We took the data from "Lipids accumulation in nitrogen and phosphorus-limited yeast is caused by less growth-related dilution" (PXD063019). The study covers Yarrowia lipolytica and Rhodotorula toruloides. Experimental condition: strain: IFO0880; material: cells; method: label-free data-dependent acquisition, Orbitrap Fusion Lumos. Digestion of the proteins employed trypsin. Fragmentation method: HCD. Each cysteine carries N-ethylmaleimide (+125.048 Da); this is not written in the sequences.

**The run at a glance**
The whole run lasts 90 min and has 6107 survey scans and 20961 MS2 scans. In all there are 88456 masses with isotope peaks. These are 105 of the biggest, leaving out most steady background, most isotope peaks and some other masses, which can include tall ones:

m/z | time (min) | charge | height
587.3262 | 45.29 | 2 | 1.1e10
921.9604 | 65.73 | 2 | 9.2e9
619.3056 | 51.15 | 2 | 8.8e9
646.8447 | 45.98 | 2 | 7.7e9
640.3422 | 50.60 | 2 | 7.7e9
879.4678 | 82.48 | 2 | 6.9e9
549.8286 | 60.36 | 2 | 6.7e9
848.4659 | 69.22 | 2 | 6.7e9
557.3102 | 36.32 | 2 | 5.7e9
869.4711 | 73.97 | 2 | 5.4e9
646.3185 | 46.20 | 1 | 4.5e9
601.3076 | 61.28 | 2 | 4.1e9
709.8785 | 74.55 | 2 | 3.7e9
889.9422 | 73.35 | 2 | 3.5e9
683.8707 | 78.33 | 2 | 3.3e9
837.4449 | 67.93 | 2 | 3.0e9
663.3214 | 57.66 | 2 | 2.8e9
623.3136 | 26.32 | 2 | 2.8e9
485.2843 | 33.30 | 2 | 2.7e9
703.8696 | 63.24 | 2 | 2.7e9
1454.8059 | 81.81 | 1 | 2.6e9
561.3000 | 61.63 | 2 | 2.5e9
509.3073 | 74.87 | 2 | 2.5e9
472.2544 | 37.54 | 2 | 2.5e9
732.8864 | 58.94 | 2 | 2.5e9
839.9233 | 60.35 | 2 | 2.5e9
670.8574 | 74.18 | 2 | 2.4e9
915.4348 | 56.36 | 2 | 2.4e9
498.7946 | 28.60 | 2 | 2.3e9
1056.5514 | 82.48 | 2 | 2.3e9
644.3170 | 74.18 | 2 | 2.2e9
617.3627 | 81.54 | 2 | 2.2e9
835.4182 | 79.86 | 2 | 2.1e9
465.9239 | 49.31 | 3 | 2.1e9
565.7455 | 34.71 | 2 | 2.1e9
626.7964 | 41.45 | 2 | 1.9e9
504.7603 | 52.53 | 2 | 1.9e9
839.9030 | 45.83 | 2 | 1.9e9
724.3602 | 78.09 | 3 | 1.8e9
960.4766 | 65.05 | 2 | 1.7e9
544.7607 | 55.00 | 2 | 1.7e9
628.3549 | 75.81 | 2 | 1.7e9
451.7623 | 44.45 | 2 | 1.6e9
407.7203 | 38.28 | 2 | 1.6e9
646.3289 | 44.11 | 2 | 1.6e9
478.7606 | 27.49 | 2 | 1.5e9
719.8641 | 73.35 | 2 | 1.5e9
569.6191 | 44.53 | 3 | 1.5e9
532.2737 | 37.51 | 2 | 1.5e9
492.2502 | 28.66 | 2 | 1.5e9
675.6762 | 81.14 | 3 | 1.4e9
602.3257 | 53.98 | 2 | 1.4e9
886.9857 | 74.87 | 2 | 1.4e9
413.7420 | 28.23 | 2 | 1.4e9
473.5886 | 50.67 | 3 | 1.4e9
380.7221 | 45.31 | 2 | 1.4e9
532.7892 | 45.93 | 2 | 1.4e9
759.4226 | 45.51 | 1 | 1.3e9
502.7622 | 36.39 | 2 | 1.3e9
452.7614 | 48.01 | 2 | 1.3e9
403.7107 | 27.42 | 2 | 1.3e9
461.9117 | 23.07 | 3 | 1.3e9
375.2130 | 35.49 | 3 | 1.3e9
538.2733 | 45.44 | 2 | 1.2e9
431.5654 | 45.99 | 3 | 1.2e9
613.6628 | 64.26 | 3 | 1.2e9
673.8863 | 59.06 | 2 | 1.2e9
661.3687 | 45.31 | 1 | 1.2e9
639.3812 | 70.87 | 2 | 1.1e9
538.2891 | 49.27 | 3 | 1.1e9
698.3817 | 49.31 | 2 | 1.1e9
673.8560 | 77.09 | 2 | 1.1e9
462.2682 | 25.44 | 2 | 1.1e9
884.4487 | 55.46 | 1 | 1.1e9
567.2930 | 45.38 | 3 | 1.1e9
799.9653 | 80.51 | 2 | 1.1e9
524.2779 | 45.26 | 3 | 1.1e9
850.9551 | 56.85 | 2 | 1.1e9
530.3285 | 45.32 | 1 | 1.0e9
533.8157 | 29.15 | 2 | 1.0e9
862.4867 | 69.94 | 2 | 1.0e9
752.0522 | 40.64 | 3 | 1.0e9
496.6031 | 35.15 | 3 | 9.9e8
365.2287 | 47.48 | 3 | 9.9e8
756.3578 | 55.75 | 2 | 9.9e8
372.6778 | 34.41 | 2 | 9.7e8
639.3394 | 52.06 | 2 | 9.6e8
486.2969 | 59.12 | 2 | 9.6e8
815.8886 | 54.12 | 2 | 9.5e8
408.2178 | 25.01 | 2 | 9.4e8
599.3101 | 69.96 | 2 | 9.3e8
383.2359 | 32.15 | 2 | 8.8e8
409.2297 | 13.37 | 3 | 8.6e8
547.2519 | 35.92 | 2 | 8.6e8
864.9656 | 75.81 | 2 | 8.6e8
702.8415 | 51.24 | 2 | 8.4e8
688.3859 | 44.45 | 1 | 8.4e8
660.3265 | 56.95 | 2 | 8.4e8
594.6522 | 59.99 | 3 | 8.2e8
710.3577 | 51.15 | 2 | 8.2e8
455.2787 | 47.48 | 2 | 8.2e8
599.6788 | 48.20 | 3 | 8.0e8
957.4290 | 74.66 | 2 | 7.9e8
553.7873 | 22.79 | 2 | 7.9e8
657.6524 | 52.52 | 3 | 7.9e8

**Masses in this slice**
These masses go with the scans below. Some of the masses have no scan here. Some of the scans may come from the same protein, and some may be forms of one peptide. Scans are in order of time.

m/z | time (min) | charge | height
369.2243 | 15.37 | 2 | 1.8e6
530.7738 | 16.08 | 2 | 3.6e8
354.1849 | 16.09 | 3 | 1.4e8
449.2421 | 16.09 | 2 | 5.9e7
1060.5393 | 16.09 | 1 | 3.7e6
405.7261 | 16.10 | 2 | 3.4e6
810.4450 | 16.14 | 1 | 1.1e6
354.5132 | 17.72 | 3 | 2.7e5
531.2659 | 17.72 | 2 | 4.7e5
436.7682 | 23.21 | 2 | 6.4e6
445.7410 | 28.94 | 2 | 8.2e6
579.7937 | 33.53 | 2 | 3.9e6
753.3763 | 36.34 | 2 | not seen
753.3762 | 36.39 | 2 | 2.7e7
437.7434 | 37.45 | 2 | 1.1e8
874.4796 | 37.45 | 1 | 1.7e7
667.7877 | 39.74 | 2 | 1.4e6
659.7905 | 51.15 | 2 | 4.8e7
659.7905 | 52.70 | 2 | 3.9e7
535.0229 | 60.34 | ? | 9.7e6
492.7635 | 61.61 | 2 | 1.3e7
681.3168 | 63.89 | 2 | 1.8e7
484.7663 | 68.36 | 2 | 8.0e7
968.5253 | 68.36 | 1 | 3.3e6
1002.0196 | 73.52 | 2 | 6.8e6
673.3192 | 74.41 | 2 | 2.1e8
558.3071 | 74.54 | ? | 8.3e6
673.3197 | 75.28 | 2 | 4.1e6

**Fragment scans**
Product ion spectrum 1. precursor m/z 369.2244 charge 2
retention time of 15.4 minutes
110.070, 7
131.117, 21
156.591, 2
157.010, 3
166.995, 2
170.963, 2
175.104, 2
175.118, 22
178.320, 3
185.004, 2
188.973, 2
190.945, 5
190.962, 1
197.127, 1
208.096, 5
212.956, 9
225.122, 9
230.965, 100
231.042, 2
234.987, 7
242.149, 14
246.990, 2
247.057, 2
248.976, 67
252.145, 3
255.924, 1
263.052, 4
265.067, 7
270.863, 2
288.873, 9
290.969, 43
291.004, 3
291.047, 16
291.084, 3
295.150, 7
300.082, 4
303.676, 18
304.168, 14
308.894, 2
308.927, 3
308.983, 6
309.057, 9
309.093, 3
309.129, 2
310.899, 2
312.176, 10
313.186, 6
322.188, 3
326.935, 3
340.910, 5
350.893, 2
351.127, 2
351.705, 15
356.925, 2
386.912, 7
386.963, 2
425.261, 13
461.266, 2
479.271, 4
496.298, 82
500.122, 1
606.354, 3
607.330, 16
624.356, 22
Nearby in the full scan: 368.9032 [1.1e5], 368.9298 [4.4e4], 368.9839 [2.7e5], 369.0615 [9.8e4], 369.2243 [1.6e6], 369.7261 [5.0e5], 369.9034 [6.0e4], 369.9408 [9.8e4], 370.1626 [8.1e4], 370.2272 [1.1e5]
Matched peaks: none made
Sequences that fit: unassigned

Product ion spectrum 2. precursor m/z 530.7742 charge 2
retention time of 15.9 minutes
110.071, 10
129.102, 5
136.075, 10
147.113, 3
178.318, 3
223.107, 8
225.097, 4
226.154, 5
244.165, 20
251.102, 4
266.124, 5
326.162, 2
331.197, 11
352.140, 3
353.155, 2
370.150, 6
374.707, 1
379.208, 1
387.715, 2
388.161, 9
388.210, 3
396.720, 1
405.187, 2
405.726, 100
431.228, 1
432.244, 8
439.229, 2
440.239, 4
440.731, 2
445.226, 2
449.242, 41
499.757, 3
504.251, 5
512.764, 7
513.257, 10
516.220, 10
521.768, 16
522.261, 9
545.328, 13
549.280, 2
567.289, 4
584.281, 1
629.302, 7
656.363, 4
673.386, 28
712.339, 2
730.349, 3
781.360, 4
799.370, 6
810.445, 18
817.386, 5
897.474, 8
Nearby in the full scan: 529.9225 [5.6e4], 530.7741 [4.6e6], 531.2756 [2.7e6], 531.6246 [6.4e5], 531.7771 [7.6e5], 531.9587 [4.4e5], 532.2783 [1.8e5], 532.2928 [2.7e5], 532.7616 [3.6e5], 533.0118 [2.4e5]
Matched peaks:
147.11: y(1)
244.17: y(2)
331.20: y(3)
432.24: y(4)
545.33: y(5)
673.39: y(6)
810.45: y(7)
405.73: y(7)++
897.47: y(8)
449.24: y(8)++
251.10: b(2)
388.16: b(3)
516.22: b(4)
629.30: b(5)
730.35: b(6)
817.39: b(7)
129.10: y(1)-H2O
226.15: y(2)-H2O
656.36: y(6)-NH3
396.72: y(7)-H2O++
440.24: y(8)-H2O++
440.73: y(8)-NH3++
370.15: b(3)-H2O
712.34: b(6)-H2O
799.37: b(7)-H2O
223.11: a(2)
521.77: precursor-H2O++
522.26: precursor-NH3++
225.10: int(SH)
266.12: int(HQ)
353.16: int(SHQ)
379.21: int(HQI)
110.07: imm. H
136.08: imm. Y
Sequences that fit:
  YSHQITSPK: 99%

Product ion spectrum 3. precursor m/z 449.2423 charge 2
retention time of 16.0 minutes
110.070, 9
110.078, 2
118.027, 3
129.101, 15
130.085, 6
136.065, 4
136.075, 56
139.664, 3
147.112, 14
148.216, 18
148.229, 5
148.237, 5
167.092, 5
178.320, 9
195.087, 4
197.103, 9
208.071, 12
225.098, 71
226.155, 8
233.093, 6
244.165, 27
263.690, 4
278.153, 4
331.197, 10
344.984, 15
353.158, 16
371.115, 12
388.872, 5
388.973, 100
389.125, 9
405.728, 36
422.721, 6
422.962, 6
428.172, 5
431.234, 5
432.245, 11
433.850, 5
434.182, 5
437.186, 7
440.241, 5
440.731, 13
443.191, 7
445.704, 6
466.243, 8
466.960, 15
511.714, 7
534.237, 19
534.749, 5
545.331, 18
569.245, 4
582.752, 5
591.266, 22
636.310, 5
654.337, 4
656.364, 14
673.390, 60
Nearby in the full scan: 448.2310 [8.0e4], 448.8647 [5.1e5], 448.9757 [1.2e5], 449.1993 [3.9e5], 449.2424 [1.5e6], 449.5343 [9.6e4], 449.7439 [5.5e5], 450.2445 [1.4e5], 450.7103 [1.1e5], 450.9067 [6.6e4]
Compared with scan 2, this peptide measures about 163.06 Da lighter. The two peak together, so the shorter may have broken off the longer in the ion source. Shared peaks include that scan's y(1), y(2), y(3), y(4), y(5), y(6) and y(7)++. Moved by the same mass: scan 2's b(3) to 225.10 (b(2) here), b(4) to 353.16 (b(3) here), b(5) to 466.24 (b(4) here).
Matched peaks:
147.11: y(1)
244.17: y(2)
331.20: y(3)
432.25: y(4)
545.33: y(5)
673.39: y(6)
405.73: y(7)++
225.10: b(2)
353.16: b(3)
466.24: b(4)
129.10: y(1)-H2O
130.09: y(1)-NH3
226.16: y(2)-H2O
656.36: y(6)-NH3
636.31: b(6)-H2O
197.10: a(2)
440.24: precursor-H2O++
440.73: precursor-NH3++
110.07: imm. H
Sequences that fit:
  SHQITSPK: 99%

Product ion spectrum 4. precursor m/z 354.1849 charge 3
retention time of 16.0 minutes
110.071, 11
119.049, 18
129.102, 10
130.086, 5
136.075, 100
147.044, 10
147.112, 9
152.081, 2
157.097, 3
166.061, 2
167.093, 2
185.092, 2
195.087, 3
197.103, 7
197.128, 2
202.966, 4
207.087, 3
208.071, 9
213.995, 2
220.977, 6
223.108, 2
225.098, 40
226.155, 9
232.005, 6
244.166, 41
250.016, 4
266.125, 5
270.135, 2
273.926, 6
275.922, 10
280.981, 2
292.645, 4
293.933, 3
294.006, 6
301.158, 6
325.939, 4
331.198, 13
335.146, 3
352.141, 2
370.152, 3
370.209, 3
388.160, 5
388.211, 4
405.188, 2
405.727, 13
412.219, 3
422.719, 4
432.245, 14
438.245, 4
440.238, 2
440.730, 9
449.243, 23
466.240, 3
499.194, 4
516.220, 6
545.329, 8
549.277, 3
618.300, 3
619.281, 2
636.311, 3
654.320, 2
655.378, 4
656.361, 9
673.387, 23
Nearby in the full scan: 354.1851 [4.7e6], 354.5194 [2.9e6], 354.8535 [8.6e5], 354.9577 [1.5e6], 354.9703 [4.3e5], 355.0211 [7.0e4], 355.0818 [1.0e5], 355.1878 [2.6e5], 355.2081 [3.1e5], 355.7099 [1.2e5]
Same neutral mass as scan 2, at another charge and at about the same time. The peaks in common include scan 2's y(1), y(2), y(3), y(4), y(5), y(6), y(7)++ and y(8)++.
Matched peaks:
147.11: y(1)
244.17: y(2)
331.20: y(3)
432.25: y(4)
545.33: y(5)
673.39: y(6)
405.73: y(7)++
449.24: y(8)++
388.16: b(3)
516.22: b(4)
129.10: y(1)-H2O
130.09: y(1)-NH3
226.16: y(2)-H2O
157.10: y(3)-H2O++
655.38: y(6)-H2O
656.36: y(6)-NH3
440.24: y(8)-H2O++
440.73: y(8)-NH3++
370.15: b(3)-H2O
499.19: b(4)-NH3
223.11: a(2)
185.09: int(SP)
197.10: int(SH-CO)
207.09: int(SH-H2O)
225.10: int(SH)
266.13: int(HQ)
466.24: int(SHQI)
110.07: imm. H
136.08: imm. Y
Sequences that fit:
  YSHQITSPK: 99%

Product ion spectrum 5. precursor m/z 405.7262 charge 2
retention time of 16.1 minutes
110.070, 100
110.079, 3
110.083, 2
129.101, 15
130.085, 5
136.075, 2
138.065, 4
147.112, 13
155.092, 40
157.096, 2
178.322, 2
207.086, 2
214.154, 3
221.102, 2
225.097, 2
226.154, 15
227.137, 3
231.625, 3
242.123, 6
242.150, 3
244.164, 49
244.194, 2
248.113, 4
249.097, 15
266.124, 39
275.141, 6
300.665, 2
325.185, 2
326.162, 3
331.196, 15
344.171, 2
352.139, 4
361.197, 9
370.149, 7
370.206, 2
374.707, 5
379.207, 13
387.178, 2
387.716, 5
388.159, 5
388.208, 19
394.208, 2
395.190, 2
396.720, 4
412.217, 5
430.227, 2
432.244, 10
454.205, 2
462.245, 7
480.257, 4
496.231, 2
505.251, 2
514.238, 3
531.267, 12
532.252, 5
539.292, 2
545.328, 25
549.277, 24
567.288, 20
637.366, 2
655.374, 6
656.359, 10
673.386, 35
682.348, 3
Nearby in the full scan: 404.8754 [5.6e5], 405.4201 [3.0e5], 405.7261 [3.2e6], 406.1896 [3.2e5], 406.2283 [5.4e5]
Compared with scan 3, the neutral mass is about 87.03 Da lighter. The two peak together, so the shorter may have broken off the longer in the ion source. Shared peaks include scan 3's y(1), y(2), y(3), y(4), y(5) and y(6). Shifted by that mass: that scan's b(3) to 266.12 (b(2) here), b(4) to 379.21 (b(3) here).
Matched peaks:
147.11: y(1)
244.16: y(2)
331.20: y(3)
432.24: y(4)
545.33: y(5)
673.39: y(6)
266.12: b(2)
379.21: b(3)
480.26: b(4)
567.29: b(5)
129.10: y(1)-H2O
130.09: y(1)-NH3
226.15: y(2)-H2O
227.14: y(2)-NH3
655.37: y(6)-H2O
656.36: y(6)-NH3
248.11: b(2)-H2O
249.10: b(2)-NH3
361.20: b(3)-H2O
462.25: b(4)-H2O
231.63: b(4)-H2O++
549.28: b(5)-H2O
275.14: b(5)-H2O++
539.29: a(5)
396.72: precursor-H2O++
214.15: int(QI-CO)
242.15: int(QI)
430.23: int(QITS)
110.07: imm. H
Sequences that fit:
  HQITSPK: 99%

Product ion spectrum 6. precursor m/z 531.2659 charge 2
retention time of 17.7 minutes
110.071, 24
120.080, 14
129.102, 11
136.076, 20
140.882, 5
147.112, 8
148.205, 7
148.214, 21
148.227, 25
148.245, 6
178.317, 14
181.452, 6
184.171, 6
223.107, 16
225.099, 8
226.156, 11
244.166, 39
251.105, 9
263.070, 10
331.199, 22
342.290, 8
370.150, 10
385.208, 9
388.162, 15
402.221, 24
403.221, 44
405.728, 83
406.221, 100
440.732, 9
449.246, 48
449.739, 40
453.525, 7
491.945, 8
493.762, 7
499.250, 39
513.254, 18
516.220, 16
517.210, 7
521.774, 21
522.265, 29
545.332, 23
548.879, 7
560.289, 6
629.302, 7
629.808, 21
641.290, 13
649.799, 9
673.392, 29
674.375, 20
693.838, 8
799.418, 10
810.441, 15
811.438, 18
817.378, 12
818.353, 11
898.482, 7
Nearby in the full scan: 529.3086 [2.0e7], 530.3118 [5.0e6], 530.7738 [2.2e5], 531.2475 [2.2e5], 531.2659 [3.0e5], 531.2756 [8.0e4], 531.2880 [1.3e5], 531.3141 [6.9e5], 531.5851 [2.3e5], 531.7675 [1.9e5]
Compared with scan 2, the neutral mass is about 0.98 Da heavier. The peaks in common include that scan's b(2), b(3), y(1), y(2), y(3) and y(5). Shifted by that mass, divided by the ion's charge: scan 2's b(4) to 517.21, b(7) to 818.35, y(6) to 674.38, y(7) to 811.44, y(7)++ to 406.22.
Matched peaks:
147.11: y(1)
244.17: y(2)
331.20: y(3)
545.33: y(5)
674.38: y(6)
811.44: y(7)
406.22: y(7)++
898.48: y(8)
449.74: y(8)++
251.11: b(2)
388.16: b(3)
517.21: b(4)
818.35: b(7)
129.10: y(1)-H2O
226.16: y(2)-H2O
440.73: y(8)-H2O++
370.15: b(3)-H2O
223.11: a(2)
522.27: precursor-H2O++
225.10: int(SH)
110.07: imm. H
136.08: imm. Y
Sequences that fit:
  YSHQ[Deamidated]ITSPK: 98%

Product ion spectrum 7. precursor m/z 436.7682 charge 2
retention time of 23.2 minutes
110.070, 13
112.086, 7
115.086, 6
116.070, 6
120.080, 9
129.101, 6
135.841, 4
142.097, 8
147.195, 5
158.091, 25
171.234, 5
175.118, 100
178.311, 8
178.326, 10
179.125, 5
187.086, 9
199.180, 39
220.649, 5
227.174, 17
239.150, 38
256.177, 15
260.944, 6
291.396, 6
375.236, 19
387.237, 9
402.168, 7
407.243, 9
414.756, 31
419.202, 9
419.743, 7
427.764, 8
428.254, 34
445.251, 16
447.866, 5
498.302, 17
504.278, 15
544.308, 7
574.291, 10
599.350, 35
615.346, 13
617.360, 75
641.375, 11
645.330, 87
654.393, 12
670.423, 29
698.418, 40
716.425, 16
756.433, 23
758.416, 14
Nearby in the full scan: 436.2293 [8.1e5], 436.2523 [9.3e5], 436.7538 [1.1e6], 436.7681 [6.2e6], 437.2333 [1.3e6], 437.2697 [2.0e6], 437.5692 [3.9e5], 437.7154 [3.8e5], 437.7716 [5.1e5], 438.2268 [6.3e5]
Matched peaks:
175.12: y(1)
375.24: y(3)
504.28: y(4)
617.36: y(5)
387.24: y(6)++
256.18: b(2)
498.30: b(4)
599.35: b(5)
698.42: b(6)
158.09: y(1)-NH3
756.43: y(6)-NH3
239.15: b(2)-NH3
670.42: a(6)
427.76: precursor-H2O++
428.25: precursor-NH3++
112.09: imm. R-NH3
Sequences that fit:
  VRLETVR: 95%

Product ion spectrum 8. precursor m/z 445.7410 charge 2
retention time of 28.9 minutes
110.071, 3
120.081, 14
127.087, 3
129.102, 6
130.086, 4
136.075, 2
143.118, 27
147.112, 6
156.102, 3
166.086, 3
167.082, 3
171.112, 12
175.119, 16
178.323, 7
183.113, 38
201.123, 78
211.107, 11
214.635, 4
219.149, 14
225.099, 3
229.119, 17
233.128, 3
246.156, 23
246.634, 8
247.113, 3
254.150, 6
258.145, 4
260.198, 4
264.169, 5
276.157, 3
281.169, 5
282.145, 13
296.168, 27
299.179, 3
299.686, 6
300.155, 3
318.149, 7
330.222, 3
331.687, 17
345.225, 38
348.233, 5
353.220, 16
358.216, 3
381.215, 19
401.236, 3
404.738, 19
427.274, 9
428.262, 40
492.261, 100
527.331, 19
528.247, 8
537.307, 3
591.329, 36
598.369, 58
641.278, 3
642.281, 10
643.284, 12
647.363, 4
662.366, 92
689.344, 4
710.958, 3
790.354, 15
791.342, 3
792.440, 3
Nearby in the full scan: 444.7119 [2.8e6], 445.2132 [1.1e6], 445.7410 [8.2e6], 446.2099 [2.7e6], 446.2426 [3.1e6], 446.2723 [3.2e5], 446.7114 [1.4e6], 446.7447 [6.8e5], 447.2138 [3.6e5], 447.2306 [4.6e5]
Matched peaks:
175.12: y(1)
246.16: y(2)
345.23: y(3)
492.26: y(4)
246.63: y(4)++
591.33: y(5)
296.17: y(5)++
662.37: y(6)
331.69: y(6)++
229.12: b(2)
300.16: b(3)
428.26: y(4)-CH4SO
214.64: y(4)-CH4SO++
527.33: y(5)-CH4SO
264.17: y(5)-CH4SO++
598.37: y(6)-CH4SO
299.69: y(6)-CH4SO++
211.11: b(2)-H2O
282.15: b(3)-H2O
528.25: b(5)-H2O
201.12: a(2)
143.12: int(VA-CO)
171.11: int(VA)
247.11: int(VM[Oxidation])
318.15: int(AVM[Oxidation])
Sequences that fit:
  EVAVM[Oxidation]VAR: 99%

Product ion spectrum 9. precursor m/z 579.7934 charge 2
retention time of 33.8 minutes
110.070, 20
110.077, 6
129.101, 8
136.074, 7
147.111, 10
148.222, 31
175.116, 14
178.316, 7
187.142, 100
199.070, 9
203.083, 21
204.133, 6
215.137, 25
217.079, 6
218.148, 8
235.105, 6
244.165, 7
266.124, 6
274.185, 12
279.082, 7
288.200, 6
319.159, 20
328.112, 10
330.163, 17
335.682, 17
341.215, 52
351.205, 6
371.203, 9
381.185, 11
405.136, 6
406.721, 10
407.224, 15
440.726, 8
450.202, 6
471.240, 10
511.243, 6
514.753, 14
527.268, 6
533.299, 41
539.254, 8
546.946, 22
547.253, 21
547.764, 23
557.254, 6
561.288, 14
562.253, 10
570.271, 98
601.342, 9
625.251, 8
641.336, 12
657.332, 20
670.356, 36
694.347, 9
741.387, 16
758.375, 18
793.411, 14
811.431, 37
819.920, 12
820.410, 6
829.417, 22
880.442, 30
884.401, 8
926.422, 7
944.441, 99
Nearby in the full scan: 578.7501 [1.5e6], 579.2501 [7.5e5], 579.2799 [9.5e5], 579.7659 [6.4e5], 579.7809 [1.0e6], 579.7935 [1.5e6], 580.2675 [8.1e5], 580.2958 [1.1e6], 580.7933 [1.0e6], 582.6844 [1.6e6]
Matched peaks:
147.11: y(1)
244.17: y(2)
341.22: y(3)
657.33: y(6)
758.38: y(7)
829.42: y(8)
944.44: y(9)
215.14: b(2)
330.16: b(3)
129.10: y(1)-H2O
187.14: a(2)
Sequences that fit:
  TLDATGQMPPK: 99%

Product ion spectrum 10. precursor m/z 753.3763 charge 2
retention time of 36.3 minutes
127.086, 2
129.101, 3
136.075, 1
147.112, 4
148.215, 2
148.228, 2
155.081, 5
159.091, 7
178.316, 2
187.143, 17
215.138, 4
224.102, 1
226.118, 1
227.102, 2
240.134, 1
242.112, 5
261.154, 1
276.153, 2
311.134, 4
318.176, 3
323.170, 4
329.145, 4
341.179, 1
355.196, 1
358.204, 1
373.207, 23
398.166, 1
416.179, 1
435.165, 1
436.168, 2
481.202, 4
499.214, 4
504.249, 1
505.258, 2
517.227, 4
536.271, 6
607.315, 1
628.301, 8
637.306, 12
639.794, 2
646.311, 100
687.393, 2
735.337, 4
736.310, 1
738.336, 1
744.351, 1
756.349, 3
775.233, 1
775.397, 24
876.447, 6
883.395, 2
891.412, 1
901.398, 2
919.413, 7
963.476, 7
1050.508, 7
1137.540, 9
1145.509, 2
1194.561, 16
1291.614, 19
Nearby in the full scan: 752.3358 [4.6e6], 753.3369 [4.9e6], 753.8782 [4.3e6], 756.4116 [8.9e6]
Matched peaks:
147.11: y(1)
276.15: y(2)
373.21: y(3)
536.27: y(4)
775.40: y(7)
876.45: y(8)
963.48: y(9)
1050.51: y(10)
1137.54: y(11)
1194.56: y(12)
1291.61: y(13)
646.31: y(13)++
215.14: b(2)
129.10: y(1)-H2O
355.20: y(3)-H2O
637.31: y(13)-H2O++
187.14: a(2)
127.09: int(PG-CO)
155.08: int(PG)
224.10: int(PGS-H2O)
227.10: int(PE)
240.13: int(PAA)
242.11: int(PGS)
329.15: int(PGSS)
341.18: int(TPAA)
416.18: int(PGSSS)
517.23: int(PGSSST)
136.08: imm. Y
Sequences that fit:
  TLPGSSSTPAAYPEK: 99%

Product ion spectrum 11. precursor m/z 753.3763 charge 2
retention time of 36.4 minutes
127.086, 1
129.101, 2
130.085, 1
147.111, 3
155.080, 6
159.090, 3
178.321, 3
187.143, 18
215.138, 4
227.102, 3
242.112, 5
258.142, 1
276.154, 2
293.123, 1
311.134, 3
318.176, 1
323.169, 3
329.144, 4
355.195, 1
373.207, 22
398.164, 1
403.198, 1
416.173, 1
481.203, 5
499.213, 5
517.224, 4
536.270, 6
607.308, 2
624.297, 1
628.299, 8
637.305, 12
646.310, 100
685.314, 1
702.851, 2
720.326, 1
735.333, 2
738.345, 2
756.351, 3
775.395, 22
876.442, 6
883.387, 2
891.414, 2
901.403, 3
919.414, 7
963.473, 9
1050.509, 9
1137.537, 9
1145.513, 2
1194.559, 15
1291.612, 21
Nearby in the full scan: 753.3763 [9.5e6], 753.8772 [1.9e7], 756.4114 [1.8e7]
Same precursor as scan 10 and at about the same time. The peaks in common include that scan's y(7), y(8), y(9), y(10), y(11), y(12), y(13) and y(13)++.
Matched peaks:
147.11: y(1)
276.15: y(2)
373.21: y(3)
536.27: y(4)
607.31: y(5)
775.40: y(7)
876.44: y(8)
963.47: y(9)
1050.51: y(10)
1137.54: y(11)
1194.56: y(12)
1291.61: y(13)
646.31: y(13)++
702.85: y(14)++
215.14: b(2)
129.10: y(1)-H2O
130.09: y(1)-NH3
258.14: y(2)-H2O
355.20: y(3)-H2O
637.31: y(13)-H2O++
187.14: a(2)
127.09: int(PG-CO)
155.08: int(PG)
227.10: int(PE)
242.11: int(PGS)
329.14: int(PGSS)
403.20: int(PAAY)
416.17: int(PGSSS)
517.22: int(PGSSST)
Sequences that fit:
  TLPGSSSTPAAYPEK: 99%

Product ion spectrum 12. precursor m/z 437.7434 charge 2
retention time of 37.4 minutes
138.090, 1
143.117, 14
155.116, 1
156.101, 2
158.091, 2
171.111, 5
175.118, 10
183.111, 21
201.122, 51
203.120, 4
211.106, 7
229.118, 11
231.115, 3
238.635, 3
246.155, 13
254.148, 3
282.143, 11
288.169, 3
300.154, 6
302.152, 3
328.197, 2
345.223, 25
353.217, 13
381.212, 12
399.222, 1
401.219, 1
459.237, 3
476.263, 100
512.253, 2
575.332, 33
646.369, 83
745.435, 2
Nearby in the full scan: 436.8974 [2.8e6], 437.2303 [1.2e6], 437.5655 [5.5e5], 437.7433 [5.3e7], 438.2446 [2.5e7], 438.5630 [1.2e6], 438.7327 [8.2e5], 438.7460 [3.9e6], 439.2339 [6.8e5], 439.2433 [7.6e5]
Against scan 8, the neutral mass is about 16.00 Da lighter. The peaks in common include scan 8's b(2), b(3), y(1), y(2) and y(3). Moved by the same mass, divided by the ion's charge: that scan's y(4) to 476.26, y(4)++ to 238.64, y(5) to 575.33, y(5)++ to 288.17, y(6) to 646.37.
Matched peaks:
175.12: y(1)
246.16: y(2)
345.22: y(3)
476.26: y(4)
238.64: y(4)++
575.33: y(5)
288.17: y(5)++
646.37: y(6)
745.44: y(7)
229.12: b(2)
300.15: b(3)
399.22: b(4)
158.09: y(1)-NH3
328.20: y(3)-NH3
459.24: y(4)-NH3
211.11: b(2)-H2O
282.14: b(3)-H2O
381.21: b(4)-H2O
512.25: b(5)-H2O
201.12: a(2)
143.12: int(VA-CO)
171.11: int(VA)
203.12: int(VM-CO)
231.12: int(VM)
302.15: int(AVM)
401.22: int(VAVM)
Sequences that fit:
  EVAVMVAR: 99%

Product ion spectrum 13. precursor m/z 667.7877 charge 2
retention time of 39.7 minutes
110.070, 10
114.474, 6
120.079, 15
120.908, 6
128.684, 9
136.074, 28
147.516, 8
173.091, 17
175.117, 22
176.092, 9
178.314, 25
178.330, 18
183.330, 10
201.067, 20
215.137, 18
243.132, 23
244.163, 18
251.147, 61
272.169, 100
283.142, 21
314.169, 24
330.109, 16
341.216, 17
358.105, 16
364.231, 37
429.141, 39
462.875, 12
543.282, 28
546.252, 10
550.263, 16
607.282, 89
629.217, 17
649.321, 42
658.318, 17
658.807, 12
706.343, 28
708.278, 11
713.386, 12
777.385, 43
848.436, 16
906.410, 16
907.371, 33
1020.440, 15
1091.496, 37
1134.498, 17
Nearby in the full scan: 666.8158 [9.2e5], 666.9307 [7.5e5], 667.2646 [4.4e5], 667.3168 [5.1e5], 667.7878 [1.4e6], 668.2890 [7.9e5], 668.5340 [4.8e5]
Matched peaks:
175.12: y(1)
550.26: y(4)
607.28: y(5)
706.34: y(6)
777.39: y(7)
429.14: b(3)
629.22: b(5)
543.28: y(5)-CH4SO
713.39: y(7)-CH4SO
173.09: a(2)
Sequences that fit:
  AECEAVGEVM[Oxidation]R: 99%

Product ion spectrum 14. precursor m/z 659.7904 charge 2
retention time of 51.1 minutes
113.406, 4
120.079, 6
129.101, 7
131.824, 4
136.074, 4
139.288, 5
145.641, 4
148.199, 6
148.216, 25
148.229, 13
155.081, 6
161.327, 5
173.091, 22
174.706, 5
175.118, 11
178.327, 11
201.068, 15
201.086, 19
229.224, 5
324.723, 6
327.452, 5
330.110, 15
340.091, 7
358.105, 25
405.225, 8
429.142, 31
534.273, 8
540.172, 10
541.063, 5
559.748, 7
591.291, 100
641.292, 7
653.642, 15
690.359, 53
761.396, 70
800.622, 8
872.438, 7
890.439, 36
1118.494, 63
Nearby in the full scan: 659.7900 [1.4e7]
Compared with scan 13, the neutral mass is about 15.99 Da lighter. The peaks in common include scan 13's b(3) and y(1). Moved by the same mass: that scan's y(4) to 534.27, y(5) to 591.29, y(6) to 690.36, y(7) to 761.40.
Matched peaks:
175.12: y(1)
405.23: y(3)
534.27: y(4)
591.29: y(5)
690.36: y(6)
761.40: y(7)
890.44: y(8)
1118.49: y(9)
559.75: y(9)++
201.09: b(2)
429.14: b(3)
540.17: b(4)-H2O
173.09: a(2)
330.11: int(EC-CO)
358.11: int(EC)
Sequences that fit:
  AECEAVGEVMR: 99%

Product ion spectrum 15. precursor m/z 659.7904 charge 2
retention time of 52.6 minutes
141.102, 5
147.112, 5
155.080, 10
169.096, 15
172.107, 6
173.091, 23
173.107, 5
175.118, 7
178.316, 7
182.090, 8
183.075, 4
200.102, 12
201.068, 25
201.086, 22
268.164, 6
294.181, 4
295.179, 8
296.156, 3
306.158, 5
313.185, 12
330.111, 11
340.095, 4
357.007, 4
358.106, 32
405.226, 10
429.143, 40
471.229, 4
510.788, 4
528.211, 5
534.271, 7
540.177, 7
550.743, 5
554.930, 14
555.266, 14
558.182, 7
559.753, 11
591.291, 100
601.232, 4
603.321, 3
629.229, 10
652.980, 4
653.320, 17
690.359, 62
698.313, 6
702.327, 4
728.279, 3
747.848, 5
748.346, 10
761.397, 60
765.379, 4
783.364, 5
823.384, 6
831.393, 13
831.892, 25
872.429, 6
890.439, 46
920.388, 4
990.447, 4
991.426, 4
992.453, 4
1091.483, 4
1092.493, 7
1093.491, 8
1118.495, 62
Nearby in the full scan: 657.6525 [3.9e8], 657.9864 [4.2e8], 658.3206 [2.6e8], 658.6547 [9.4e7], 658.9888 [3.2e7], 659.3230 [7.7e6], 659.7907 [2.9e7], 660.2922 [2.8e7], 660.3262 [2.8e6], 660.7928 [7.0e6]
The same precursor as scan 14, but 2 min later. Shared peaks include scan 14's y(3), y(4), y(5), y(6), y(7), y(8), y(9) and y(9)++.
Matched peaks:
175.12: y(1)
306.16: y(2)
405.23: y(3)
534.27: y(4)
591.29: y(5)
690.36: y(6)
761.40: y(7)
890.44: y(8)
1118.50: y(9)
559.75: y(9)++
201.09: b(2)
429.14: b(3)
558.18: b(4)
629.23: b(5)
872.43: y(8)-H2O
550.74: y(9)-H2O++
183.08: b(2)-H2O
540.18: b(4)-H2O
173.09: a(2)
330.11: int(EC-CO)
340.10: int(EC-H2O)
358.11: int(EC)
528.21: int(CEAV)
Sequences that fit:
  AECEAVGEVMR: 99%

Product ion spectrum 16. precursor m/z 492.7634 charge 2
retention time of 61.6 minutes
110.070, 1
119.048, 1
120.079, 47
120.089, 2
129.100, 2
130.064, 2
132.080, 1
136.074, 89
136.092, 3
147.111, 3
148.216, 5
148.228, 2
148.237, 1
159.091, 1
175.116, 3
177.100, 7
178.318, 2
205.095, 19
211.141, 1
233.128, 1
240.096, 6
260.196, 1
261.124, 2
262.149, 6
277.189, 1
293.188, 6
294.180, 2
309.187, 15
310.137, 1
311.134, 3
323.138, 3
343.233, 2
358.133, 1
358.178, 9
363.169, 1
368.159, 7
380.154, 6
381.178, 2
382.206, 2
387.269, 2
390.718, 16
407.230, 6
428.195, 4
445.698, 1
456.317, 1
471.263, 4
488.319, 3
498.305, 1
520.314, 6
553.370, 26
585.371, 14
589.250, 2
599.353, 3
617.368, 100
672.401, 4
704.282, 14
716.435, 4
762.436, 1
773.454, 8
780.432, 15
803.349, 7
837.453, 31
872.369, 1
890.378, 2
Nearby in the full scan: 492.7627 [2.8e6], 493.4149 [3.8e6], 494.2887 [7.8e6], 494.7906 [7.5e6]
Matched peaks:
147.11: y(1)
260.20: y(2)
407.23: y(3)
520.31: y(4)
617.37: y(5)
309.19: y(5)++
780.43: y(6)
390.72: y(6)++
837.45: y(7)
205.10: b(2)
368.16: b(3)
129.10: y(1)-H2O
343.23: y(3)-CH4SO
456.32: y(4)-CH4SO
553.37: y(5)-CH4SO
277.19: y(5)-CH4SO++
716.44: y(6)-CH4SO
382.21: y(6)-NH3++
773.45: y(7)-CH4SO
177.10: a(2)
211.14: int(PL)
233.13: int(YP-CO)
261.12: int(YP)
358.18: int(PLM[Oxidation])
471.26: int(PLM[Oxidation]L)
120.08: imm. F
136.07: imm. Y
Sequences that fit:
  FGYPLM[Oxidation]LK: 99%

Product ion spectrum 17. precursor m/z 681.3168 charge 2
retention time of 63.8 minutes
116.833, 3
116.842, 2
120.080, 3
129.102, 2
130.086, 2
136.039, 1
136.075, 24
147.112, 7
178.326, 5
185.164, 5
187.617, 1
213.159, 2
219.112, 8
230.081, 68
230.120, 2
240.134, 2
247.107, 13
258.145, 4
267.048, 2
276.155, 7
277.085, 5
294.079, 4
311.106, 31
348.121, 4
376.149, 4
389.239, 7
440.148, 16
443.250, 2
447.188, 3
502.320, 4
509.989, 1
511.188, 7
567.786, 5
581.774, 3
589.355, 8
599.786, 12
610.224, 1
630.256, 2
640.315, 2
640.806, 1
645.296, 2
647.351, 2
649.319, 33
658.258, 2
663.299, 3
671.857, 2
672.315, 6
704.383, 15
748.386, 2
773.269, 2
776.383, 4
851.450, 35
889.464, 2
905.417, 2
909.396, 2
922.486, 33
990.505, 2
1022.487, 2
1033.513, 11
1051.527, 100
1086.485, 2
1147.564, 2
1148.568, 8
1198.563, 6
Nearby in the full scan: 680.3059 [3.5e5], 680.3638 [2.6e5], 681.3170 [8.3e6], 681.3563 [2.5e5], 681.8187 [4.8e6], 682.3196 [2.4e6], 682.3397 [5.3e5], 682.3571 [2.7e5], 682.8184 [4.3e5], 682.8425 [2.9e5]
Matched peaks:
147.11: y(1)
276.16: y(2)
389.24: y(3)
502.32: y(4)
589.36: y(5)
704.38: y(6)
851.45: y(7)
922.49: y(8)
1051.53: y(9)
1198.56: y(10)
599.79: y(10)++
311.11: b(2)
440.15: b(3)
511.19: b(4)
658.26: b(5)
1086.49: b(9)
129.10: y(1)-H2O
130.09: y(1)-NH3
258.15: y(2)-H2O
1033.51: y(9)-H2O
567.79: y(10)-CH4SO++
247.11: b(2)-CH4SO
376.15: b(3)-CH4SO
447.19: b(4)-CH4SO
909.40: b(8)-CH4SO
1022.49: b(9)-CH4SO
630.26: a(5)
649.32: precursor-CH4SO++
672.32: precursor-H2O++
219.11: int(AF)
277.09: int(M[Oxidation]E)
348.12: int(M[Oxidation]EA)
443.25: int(SLLE)
120.08: imm. F
136.08: imm. Y
Sequences that fit:
  YM[Oxidation]EAFDSLLEK: 99%

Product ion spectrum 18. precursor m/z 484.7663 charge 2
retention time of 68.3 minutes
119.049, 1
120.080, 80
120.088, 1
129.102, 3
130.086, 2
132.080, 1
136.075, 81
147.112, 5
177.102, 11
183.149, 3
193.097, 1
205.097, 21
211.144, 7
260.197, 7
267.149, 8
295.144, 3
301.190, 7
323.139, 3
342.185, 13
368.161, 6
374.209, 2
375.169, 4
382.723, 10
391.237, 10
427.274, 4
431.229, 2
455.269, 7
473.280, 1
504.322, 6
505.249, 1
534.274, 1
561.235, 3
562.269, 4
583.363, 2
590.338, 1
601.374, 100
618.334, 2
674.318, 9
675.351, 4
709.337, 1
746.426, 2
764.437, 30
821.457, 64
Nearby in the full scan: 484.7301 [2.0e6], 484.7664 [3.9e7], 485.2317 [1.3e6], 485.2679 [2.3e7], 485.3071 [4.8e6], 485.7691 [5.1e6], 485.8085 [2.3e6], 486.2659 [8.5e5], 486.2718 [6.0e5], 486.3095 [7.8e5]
Compared with scan 16, the neutral mass is about 15.99 Da lighter. Recurring here: that scan's b(2), b(3), y(1) and y(2). Shifted by that mass, divided by the ion's charge: scan 16's y(3) to 391.24, y(4) to 504.32, y(5) to 601.37, y(5)++ to 301.19, y(6) to 764.44.
Matched peaks:
147.11: y(1)
260.20: y(2)
391.24: y(3)
504.32: y(4)
601.37: y(5)
301.19: y(5)++
764.44: y(6)
382.72: y(6)++
821.46: y(7)
205.10: b(2)
368.16: b(3)
709.34: b(6)
129.10: y(1)-H2O
130.09: y(1)-NH3
374.21: y(3)-NH3
177.10: a(2)
183.15: int(PL-CO)
211.14: int(PL)
342.19: int(PLM)
431.23: int(GYPL)
455.27: int(PLML)
505.25: int(YPLM)
120.08: imm. F
136.08: imm. Y
Sequences that fit:
  FGYPLMLK: 99%

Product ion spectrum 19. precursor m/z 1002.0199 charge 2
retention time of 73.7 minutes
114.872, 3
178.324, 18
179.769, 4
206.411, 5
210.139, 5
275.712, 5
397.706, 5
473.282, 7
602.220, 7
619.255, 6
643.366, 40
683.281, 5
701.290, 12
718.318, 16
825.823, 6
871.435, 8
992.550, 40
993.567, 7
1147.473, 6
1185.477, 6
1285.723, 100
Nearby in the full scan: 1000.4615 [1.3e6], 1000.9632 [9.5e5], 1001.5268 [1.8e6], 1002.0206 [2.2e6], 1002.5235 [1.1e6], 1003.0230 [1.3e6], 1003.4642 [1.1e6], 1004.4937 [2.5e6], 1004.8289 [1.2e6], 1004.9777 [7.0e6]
Matched peaks: none made
Sequences that fit: unidentified

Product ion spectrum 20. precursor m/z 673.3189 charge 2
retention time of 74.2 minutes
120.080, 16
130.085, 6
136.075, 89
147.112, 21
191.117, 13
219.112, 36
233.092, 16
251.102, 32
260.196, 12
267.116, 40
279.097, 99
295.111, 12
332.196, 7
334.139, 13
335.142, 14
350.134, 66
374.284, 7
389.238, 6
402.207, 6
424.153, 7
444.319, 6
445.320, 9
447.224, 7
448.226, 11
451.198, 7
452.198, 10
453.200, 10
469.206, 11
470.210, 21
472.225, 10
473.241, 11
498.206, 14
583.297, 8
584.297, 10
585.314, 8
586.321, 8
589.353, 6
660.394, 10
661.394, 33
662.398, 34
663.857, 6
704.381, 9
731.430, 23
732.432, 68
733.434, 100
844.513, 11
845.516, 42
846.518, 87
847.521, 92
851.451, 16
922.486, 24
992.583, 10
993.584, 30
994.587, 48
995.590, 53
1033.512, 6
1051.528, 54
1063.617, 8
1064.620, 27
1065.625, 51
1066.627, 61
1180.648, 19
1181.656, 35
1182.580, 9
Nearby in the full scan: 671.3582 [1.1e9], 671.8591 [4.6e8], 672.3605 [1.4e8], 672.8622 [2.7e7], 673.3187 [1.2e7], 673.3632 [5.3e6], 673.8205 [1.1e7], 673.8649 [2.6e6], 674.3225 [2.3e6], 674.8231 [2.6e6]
Relative to scan 17, the neutral mass is about 16.00 Da lighter. Recurring here: that scan's y(1), y(3), y(5), y(6), y(7), y(8) and y(9). Moved by the same mass: scan 17's b(2) to 295.11, b(3) to 424.15.
Matched peaks:
147.11: y(1)
389.24: y(3)
589.35: y(5)
704.38: y(6)
851.45: y(7)
922.49: y(8)
1051.53: y(9)
295.11: b(2)
424.15: b(3)
130.09: y(1)-NH3
1033.51: y(9)-H2O
267.12: a(2)
120.08: imm. F
136.08: imm. Y
Sequences that fit:
  YMEAFDSLLEK: 99%

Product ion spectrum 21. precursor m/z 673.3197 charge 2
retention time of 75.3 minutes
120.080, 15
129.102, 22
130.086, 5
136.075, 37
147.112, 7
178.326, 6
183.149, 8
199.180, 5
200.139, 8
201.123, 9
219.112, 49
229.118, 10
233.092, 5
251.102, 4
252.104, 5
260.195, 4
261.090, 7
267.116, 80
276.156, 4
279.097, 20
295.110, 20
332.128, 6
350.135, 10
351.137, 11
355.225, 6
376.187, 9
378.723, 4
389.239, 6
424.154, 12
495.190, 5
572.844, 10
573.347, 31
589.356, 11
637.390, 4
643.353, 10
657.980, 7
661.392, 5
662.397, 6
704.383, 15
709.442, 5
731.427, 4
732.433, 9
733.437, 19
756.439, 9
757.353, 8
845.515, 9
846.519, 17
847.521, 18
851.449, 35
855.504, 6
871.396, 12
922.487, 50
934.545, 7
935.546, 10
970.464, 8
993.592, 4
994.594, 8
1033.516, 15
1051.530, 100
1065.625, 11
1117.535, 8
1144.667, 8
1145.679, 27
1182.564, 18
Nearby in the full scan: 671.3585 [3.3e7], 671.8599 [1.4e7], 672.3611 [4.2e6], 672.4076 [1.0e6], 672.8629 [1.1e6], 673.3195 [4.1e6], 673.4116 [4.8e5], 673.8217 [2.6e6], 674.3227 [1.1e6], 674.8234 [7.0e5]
Same precursor as scan 20. Recurring here: scan 20's b(3), y(1), y(3), y(5), y(6), y(7), y(8) and y(9).
Matched peaks:
147.11: y(1)
276.16: y(2)
389.24: y(3)
589.36: y(5)
704.38: y(6)
851.45: y(7)
922.49: y(8)
1051.53: y(9)
1182.56: y(10)
295.11: b(2)
424.15: b(3)
495.19: b(4)
129.10: y(1)-H2O
130.09: y(1)-NH3
1033.52: y(9)-H2O
267.12: a(2)
201.12: int(SL)
219.11: int(AF)
261.09: int(ME)
332.13: int(MEA)
350.14: int(FDS)
120.08: imm. F
136.08: imm. Y
Sequences that fit:
  YMEAFDSLLEK: 99%

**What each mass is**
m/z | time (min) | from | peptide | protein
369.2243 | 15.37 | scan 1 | no label | -
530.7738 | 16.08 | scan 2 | YSHQITSPK | dihydroxy-acid dehydratase (A0A061AD56)
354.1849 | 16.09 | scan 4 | YSHQITSPK | dihydroxy-acid dehydratase (A0A061AD56)
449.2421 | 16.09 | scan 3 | SHQITSPK | dihydroxy-acid dehydratase (A0A061AD56)
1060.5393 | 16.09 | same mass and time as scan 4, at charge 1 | YSHQITSPK | dihydroxy-acid dehydratase (A0A061AD56)
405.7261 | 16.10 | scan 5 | HQITSPK | dihydroxy-acid dehydratase (A0A061AD56)
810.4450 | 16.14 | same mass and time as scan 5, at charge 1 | HQITSPK | dihydroxy-acid dehydratase (A0A061AD56)
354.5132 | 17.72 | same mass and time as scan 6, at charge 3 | YSHQ[Deamidated]ITSPK | dihydroxy-acid dehydratase (A0A061AD56)
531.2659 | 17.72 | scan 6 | YSHQ[Deamidated]ITSPK | dihydroxy-acid dehydratase (A0A061AD56)
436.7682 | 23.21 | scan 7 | VRLETVR | dihydroxy-acid dehydratase (A0A061AD56)
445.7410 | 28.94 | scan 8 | EVAVM[Oxidation]VAR | Phosphoribosylaminoimidazole carboxylase (A0A2T0AFF2)
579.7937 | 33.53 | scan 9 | TLDATGQMPPK | rRNA adenine N(6)-methyltransferase (A0A0K3CQG8)
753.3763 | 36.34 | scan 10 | TLPGSSSTPAAYPEK | dihydroxy-acid dehydratase (A0A061AD56)
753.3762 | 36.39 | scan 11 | TLPGSSSTPAAYPEK | dihydroxy-acid dehydratase (A0A061AD56)
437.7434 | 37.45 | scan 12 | EVAVMVAR | Phosphoribosylaminoimidazole carboxylase (A0A2T0AFF2)
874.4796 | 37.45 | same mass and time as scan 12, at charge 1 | EVAVMVAR | Phosphoribosylaminoimidazole carboxylase (A0A2T0AFF2)
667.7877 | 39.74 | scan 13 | AECEAVGEVM[Oxidation]R | dihydroxy-acid dehydratase (A0A061AD56)
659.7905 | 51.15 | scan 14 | AECEAVGEVMR | dihydroxy-acid dehydratase (A0A061AD56)
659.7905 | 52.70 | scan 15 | AECEAVGEVMR | dihydroxy-acid dehydratase (A0A061AD56)
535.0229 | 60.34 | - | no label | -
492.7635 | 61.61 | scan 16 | FGYPLM[Oxidation]LK | Phosphoribosylaminoimidazole carboxylase (A0A2T0AFF2)
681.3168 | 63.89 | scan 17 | YM[Oxidation]EAFDSLLEK | rRNA adenine N(6)-methyltransferase (A0A0K3CQG8)
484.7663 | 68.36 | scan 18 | FGYPLMLK | Phosphoribosylaminoimidazole carboxylase (A0A2T0AFF2)
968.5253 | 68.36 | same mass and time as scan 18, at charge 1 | FGYPLMLK | Phosphoribosylaminoimidazole carboxylase (A0A2T0AFF2)
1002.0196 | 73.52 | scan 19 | no label | -
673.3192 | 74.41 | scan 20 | YMEAFDSLLEK | rRNA adenine N(6)-methyltransferase (A0A0K3CQG8)
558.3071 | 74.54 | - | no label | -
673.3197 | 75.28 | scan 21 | YMEAFDSLLEK | rRNA adenine N(6)-methyltransferase (A0A0K3CQG8)

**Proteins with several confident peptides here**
- Scans 2, 3, 4, 5, 6, 7, 10, 11, 13, 14 and 15: 6 peptides of dihydroxy-acid dehydratase (RHTO0S_01e00188g, A0A061AD56). These scans cover residues 44-52, 224-230, 259-273 and 275-285 of its 605 residues.
- Scans 8, 12, 16 and 18: 2 peptides of Phosphoribosylaminoimidazole carboxylase (AAT19DRAFT_12132, A0A2T0AFF2). These scans cover residues 175-182 and 240-247 of its 648 residues.
- Scans 9, 17, 20 and 21: 2 peptides of rRNA adenine N(6)-methyltransferase (FGENESH: predicted gene_16.130, A0A0K3CQG8). These scans cover residues 143-153 and 343-353 of its 392 residues.